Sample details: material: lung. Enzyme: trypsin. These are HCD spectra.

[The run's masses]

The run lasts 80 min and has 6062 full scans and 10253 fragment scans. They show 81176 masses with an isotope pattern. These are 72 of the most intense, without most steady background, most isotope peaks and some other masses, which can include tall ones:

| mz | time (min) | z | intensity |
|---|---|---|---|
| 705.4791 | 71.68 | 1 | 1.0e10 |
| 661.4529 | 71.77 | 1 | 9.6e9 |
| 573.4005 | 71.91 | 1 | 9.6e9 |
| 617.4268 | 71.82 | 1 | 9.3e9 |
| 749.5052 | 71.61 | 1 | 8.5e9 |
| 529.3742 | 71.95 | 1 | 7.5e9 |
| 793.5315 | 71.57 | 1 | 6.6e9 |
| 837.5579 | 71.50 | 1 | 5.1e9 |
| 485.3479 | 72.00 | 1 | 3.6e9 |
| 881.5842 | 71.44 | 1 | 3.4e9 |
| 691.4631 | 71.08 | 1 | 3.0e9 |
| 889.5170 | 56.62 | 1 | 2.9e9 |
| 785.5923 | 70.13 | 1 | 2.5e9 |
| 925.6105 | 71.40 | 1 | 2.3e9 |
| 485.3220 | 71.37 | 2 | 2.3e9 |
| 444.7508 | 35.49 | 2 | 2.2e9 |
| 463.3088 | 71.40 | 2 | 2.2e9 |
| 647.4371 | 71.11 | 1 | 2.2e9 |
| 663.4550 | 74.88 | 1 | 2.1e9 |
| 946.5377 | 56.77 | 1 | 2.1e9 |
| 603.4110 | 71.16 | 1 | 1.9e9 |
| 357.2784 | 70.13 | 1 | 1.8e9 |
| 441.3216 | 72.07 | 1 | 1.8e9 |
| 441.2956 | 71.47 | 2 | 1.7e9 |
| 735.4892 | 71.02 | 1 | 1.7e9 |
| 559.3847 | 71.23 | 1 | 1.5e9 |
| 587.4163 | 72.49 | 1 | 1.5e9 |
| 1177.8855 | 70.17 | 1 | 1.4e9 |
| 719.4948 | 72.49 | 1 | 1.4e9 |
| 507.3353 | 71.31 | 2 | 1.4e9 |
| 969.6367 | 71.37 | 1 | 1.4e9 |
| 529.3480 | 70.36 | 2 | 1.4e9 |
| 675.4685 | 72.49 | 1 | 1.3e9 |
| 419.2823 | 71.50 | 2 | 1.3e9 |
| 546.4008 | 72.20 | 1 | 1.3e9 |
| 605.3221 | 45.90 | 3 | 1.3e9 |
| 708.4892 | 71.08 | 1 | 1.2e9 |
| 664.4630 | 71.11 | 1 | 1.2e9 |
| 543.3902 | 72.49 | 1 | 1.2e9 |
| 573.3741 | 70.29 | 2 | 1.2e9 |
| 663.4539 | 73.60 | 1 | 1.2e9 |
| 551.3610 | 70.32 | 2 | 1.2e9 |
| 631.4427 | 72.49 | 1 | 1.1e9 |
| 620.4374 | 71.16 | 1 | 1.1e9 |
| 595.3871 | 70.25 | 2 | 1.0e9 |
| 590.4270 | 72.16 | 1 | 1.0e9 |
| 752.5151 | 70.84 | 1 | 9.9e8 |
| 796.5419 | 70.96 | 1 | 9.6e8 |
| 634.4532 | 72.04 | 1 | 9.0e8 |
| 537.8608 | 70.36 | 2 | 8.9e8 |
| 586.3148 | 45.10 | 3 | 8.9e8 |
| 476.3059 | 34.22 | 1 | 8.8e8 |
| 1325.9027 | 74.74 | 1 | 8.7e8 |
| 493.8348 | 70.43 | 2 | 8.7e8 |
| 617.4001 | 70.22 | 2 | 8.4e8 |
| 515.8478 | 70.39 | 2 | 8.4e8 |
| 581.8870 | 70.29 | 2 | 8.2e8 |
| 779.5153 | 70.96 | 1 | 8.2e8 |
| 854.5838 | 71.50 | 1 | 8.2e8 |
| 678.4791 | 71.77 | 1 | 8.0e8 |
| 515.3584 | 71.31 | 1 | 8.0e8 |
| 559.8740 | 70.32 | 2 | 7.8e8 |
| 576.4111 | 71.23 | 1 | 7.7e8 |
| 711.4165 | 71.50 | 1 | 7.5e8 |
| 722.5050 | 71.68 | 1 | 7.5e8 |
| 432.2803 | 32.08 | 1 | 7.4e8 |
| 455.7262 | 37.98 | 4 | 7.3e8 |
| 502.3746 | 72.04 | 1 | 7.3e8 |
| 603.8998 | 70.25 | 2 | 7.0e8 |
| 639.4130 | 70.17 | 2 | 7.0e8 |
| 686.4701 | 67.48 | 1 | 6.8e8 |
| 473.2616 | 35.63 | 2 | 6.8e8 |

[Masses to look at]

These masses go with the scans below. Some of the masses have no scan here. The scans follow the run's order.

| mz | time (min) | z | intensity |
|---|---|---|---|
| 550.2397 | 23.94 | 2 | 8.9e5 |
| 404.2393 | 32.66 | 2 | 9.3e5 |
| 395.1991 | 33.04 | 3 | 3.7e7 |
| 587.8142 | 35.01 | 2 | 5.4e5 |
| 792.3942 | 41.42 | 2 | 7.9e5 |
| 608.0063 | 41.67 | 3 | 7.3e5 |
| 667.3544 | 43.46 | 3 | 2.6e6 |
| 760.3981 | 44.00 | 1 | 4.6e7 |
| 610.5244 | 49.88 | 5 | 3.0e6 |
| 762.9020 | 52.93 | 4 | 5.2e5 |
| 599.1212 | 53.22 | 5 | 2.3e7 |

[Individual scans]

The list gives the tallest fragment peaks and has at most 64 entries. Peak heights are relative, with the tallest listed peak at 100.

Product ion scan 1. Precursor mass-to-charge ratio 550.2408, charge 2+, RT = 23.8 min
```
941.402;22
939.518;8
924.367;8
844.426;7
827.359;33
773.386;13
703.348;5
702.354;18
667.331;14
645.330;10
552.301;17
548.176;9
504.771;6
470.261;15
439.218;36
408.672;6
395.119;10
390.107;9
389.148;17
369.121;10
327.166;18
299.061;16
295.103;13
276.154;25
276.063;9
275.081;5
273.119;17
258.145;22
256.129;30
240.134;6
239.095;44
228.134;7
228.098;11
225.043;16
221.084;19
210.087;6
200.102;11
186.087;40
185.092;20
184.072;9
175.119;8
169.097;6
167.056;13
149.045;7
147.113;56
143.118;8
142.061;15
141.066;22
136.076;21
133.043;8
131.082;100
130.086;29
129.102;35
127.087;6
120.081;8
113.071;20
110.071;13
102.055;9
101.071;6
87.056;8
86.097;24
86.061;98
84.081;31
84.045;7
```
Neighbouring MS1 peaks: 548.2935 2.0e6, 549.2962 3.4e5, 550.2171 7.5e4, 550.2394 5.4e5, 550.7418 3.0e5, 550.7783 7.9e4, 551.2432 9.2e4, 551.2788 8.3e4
Ranked matches:
#1 (cam)-TNC(cam)DLYEK | strong, 90%
Fragment assignments:
147.113: y1+
276.154: y2+
439.218: y3+
552.301: y4+
667.331: y5+
827.359: y6+
941.402: y7+
273.119: b2+
548.176: b4+
129.102: y1-H2O+
130.086: y1-NH3+
258.145: y2-H2O+
924.367: y7-NH3+
131.082: a1+
389.148: int C(cam)DL
390.107: int NC(cam)D
84.045: imm(E-H2O)
84.081: imm(K-NH3)
86.097: imm(L/I)
87.056: imm(N)
102.055: imm(E)
133.043: imm(C(cam))
136.076: imm(Y)

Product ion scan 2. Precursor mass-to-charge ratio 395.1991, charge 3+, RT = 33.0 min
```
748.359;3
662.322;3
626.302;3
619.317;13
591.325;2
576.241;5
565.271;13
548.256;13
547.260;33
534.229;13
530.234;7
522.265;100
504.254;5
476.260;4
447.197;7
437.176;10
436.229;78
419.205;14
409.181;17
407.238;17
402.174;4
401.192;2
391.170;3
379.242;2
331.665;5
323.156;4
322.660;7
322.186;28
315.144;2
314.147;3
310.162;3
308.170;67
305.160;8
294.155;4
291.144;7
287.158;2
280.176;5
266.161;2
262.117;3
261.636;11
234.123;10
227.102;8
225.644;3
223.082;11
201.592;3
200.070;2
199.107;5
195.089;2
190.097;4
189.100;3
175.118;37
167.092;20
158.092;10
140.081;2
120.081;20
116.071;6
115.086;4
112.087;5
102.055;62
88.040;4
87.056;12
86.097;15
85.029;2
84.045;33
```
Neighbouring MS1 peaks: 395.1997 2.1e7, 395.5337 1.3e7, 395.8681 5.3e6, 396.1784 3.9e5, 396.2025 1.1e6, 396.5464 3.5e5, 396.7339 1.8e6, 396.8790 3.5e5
Ranked matches:
#1 (cam)-LHVDPENFR | weak, 60%
#2 LH(cam)VDPENFR | very weak, 10%
These differ only in where the modification sits.
Fragment assignments for the leading candidate:
175.118: y1+
322.186: y2+
436.229: y3+
565.271: y4+
662.322: y5+
331.665: y5++
308.170: b2+
407.238: b3+
522.265: b4+
261.636: b4++
619.317: b5+
310.162: b5++
748.359: b6+
158.092: y1-NH3+
305.160: y2-NH3+
419.205: y3-NH3+
547.260: y4-H2O+
322.660: y5-H2O++
504.254: b4-H2O+
280.176: a2+
379.242: a3+
591.325: a5+
199.107: int PE-CO
227.102: int PE
234.123: int NF-CO
262.117: int NF
84.045: imm(E-H2O)
86.097: imm(L/I)
87.056: imm(N)
88.040: imm(D)
102.055: imm(E)
112.087: imm(R-NH3)
120.081: imm(F)

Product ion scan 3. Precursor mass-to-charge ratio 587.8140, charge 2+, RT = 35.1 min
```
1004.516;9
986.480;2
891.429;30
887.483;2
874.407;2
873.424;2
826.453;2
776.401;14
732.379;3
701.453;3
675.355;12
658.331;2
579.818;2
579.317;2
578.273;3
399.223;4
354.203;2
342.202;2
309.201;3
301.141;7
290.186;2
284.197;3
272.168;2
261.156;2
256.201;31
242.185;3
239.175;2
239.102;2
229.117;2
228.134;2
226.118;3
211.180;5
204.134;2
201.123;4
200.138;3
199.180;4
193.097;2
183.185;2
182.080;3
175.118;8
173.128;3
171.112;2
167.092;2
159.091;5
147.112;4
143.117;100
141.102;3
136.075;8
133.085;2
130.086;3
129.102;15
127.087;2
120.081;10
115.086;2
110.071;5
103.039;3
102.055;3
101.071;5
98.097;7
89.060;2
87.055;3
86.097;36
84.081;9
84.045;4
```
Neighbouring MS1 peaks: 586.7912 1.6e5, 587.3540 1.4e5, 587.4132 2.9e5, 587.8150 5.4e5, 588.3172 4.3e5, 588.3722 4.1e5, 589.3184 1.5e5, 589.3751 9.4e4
Ranked matches:
#1 (cam)-IIDTPQFQR | strong, 90%
Fragment assignments:
175.118: y1+
675.355: y5+
776.401: y6+
891.429: y7+
1004.516: y8+
171.112: b1+
284.197: b2+
399.223: b3+
658.331: y5-NH3+
873.424: y7-H2O+
874.407: y7-NH3+
579.317: b5-H2O+
143.117: a1+
256.201: a2+
201.123: int ID-CO
226.118: int PQ
229.117: int ID
84.045: imm(Q-NH3)
86.097: imm(L/I)
101.071: imm(Q)
120.081: imm(F)

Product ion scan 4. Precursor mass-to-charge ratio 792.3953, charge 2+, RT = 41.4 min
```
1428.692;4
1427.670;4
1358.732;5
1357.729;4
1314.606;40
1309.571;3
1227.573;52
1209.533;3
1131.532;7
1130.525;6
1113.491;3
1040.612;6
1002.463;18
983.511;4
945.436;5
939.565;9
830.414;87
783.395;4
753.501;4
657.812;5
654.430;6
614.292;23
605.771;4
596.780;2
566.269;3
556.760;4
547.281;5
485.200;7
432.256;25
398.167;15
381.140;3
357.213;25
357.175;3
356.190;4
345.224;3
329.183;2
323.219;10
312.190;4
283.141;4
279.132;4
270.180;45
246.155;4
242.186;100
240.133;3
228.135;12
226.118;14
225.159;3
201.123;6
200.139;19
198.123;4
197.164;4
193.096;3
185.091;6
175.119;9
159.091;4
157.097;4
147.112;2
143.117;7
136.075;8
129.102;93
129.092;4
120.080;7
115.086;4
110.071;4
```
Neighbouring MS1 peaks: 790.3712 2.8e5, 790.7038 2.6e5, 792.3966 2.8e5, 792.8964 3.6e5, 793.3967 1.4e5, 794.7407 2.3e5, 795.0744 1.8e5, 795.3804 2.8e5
Ranked matches:
#1 (cam)-VLSPQGDPWDSVAR | strong, 85%
Fragment assignments:
175.119: y1+
246.155: y2+
345.224: y3+
432.256: y4+
547.281: y5+
830.414: y7+
945.436: y8+
1002.463: y9+
1130.525: y10+
1227.573: y11+
614.292: y11++
1314.606: y12+
657.812: y12++
157.097: b1+
270.180: b2+
357.213: b3+
1113.491: y10-NH3+
556.760: y10-H2O++
605.771: y11-NH3++
129.102: a1+
242.186: a2+
783.395: parent-H2O++
185.091: int SP
198.123: int PQ-CO
201.123: int LS
226.118: int PQ
283.141: int PQG
398.167: int PQGD
159.091: imm(W)
1131.532: y10+ 13C

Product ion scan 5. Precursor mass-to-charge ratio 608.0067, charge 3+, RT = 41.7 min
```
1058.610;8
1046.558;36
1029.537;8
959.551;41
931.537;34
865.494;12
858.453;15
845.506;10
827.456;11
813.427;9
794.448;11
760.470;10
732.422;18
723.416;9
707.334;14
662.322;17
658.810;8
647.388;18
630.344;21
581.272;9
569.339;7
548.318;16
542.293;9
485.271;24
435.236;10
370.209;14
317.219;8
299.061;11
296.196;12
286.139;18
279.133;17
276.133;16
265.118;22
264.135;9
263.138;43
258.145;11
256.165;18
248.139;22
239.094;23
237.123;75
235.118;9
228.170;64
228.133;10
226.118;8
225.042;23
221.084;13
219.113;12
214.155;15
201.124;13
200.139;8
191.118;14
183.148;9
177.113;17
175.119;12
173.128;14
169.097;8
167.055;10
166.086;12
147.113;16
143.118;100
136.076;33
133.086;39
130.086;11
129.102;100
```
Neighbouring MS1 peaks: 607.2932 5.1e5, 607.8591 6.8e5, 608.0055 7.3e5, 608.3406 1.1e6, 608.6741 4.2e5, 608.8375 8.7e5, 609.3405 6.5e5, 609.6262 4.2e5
Ranked matches: unidentified

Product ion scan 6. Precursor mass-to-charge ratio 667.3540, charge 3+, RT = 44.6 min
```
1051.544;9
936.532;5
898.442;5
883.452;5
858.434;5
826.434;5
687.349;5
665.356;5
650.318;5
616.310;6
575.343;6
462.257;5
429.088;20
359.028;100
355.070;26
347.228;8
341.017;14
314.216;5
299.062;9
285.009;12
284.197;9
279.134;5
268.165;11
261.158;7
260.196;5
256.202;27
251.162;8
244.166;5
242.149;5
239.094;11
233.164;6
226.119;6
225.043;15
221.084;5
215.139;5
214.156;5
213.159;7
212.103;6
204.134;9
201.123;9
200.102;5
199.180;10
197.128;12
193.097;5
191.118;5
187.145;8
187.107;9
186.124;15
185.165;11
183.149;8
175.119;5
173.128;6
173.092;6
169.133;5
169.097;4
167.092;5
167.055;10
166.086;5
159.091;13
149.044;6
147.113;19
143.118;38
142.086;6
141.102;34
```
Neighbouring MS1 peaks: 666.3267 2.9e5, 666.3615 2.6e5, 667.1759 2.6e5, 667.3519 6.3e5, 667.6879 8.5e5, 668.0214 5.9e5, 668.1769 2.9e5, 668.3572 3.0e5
Ranked matches:
#1 (cam)-KVITAFNDDLNHLDSLK | very weak, 35%
Fragment assignments:
147.113: y1+
260.196: y2+
347.228: y3+
462.257: y4+
575.343: y5+
826.434: y7+
858.434: y15++
186.124: b1+
268.165: b2-NH3+

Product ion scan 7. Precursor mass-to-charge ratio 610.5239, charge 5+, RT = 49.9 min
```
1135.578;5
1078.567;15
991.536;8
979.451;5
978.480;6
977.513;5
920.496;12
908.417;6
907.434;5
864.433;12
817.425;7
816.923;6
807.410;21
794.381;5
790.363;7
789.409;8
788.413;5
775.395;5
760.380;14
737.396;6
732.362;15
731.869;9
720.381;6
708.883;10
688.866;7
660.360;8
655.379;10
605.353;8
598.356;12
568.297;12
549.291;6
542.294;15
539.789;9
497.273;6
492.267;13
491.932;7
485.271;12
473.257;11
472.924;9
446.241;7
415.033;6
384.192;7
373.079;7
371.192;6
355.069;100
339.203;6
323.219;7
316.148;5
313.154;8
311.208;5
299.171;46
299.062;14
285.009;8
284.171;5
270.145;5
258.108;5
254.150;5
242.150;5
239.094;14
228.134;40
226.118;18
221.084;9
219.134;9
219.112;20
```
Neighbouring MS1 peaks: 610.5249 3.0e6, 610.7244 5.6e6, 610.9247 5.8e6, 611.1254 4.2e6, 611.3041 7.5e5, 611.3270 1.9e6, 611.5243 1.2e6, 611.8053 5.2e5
Ranked matches: unknown

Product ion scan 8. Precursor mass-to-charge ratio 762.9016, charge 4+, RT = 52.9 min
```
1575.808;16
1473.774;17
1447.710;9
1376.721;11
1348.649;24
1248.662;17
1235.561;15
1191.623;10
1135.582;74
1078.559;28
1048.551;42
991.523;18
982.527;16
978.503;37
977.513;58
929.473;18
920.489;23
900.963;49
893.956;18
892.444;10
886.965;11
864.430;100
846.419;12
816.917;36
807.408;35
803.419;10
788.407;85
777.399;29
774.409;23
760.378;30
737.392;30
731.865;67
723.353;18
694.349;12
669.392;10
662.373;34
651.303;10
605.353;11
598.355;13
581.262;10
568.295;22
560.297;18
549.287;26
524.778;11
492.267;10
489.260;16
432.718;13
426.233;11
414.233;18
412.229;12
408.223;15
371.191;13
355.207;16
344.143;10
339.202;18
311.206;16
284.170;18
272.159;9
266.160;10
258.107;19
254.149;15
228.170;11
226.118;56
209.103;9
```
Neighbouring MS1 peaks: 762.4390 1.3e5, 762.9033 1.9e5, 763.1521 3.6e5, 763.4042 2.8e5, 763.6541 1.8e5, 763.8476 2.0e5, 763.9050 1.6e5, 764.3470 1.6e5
Ranked matches:
#1 KVADALANAAGHLDDLPGALSALSDLH(cam)AHK | moderate, 65%
Fragment assignments:
284.170: y2+
355.207: y3+
549.287: y4+
662.373: y5+
777.399: y6+
864.430: y7+
432.718: y7++
977.513: y8+
489.260: y8++
1048.551: y9+
524.778: y9++
1135.582: y10+
568.295: y10++
1248.662: y11+
1376.721: y13+
1473.774: y14+
737.392: y14++
228.170: b2+
414.233: b4+
598.355: b6+
669.392: b7+
982.527: b11+
560.297: b12++
731.865: b15++
1575.808: b16+
788.407: b16++
900.963: b19++
266.160: y2-H2O+
760.378: y6-NH3+
846.419: y7-H2O+
723.353: b15-NH3++
892.444: b19-NH3++
209.103: int AH
226.118: int PGA
254.149: int ALS-H2O
258.107: int ADA
272.159: int ALS
339.202: int LPGA
344.143: int LDD
371.191: int ADAL
426.233: int PGALS

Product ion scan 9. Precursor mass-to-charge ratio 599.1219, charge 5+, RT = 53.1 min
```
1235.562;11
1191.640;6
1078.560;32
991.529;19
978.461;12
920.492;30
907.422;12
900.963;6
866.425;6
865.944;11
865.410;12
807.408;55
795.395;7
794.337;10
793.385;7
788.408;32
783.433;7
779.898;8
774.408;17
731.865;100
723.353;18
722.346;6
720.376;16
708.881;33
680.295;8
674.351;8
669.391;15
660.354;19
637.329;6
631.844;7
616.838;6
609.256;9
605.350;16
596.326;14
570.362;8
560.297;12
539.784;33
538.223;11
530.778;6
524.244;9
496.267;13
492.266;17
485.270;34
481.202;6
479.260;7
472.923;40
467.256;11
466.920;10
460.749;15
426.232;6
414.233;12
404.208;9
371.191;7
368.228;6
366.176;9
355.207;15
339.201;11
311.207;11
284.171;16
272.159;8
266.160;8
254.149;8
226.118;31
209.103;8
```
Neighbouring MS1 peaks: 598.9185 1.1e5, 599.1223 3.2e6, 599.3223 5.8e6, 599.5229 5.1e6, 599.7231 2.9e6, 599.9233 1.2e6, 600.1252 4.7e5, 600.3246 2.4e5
Ranked matches:
#1 KVADALANAAGHLDDLPGALSALSDLHAHK | strong, 90%
Fragment assignments:
284.171: y2+
355.207: y3+
492.266: y4+
605.350: y5+
720.376: y6+
807.408: y7+
404.208: y7++
920.492: y8+
460.749: y8++
991.529: y9+
496.267: y9++
1078.560: y10+
539.784: y10++
1191.640: y11+
596.326: y11++
631.844: y12++
660.354: y13++
708.881: y14++
472.923: y14+++
414.233: b4+
485.270: b5+
669.391: b7+
783.433: b8+
560.297: b12++
616.838: b13++
674.351: b14++
731.865: b15++
788.408: b16++
900.963: b19++
266.160: y2-H2O+
530.778: y10-H2O++
467.256: b5-H2O+
723.353: b15-NH3++
779.898: b16-NH3++
209.103: int HA
226.118: int PGA
254.149: int ALS-H2O
272.159: int ALS
339.201: int LPGA
366.176: int HLD
371.191: int ADAL
426.232: int PGALS
481.202: int HLDD

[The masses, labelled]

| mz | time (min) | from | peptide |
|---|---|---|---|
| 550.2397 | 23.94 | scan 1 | (cam)-TNC(cam)DLYEK |
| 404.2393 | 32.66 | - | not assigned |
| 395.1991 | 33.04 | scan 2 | (cam)-LHVDPENFR (uncertain) |
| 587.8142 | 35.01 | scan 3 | (cam)-IIDTPQFQR |
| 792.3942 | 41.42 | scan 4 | (cam)-VLSPQGDPWDSVAR |
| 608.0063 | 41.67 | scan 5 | not assigned |
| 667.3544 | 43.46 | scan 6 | (cam)-KVITAFNDDLNHLDSLK (only a guess) |
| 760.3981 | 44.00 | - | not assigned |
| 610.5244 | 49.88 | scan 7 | not assigned |
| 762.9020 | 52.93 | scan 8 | KVADALANAAGHLDDLPGALSALSDLH(cam)AHK (uncertain) |
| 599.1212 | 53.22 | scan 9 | KVADALANAAGHLDDLPGALSALSDLHAHK |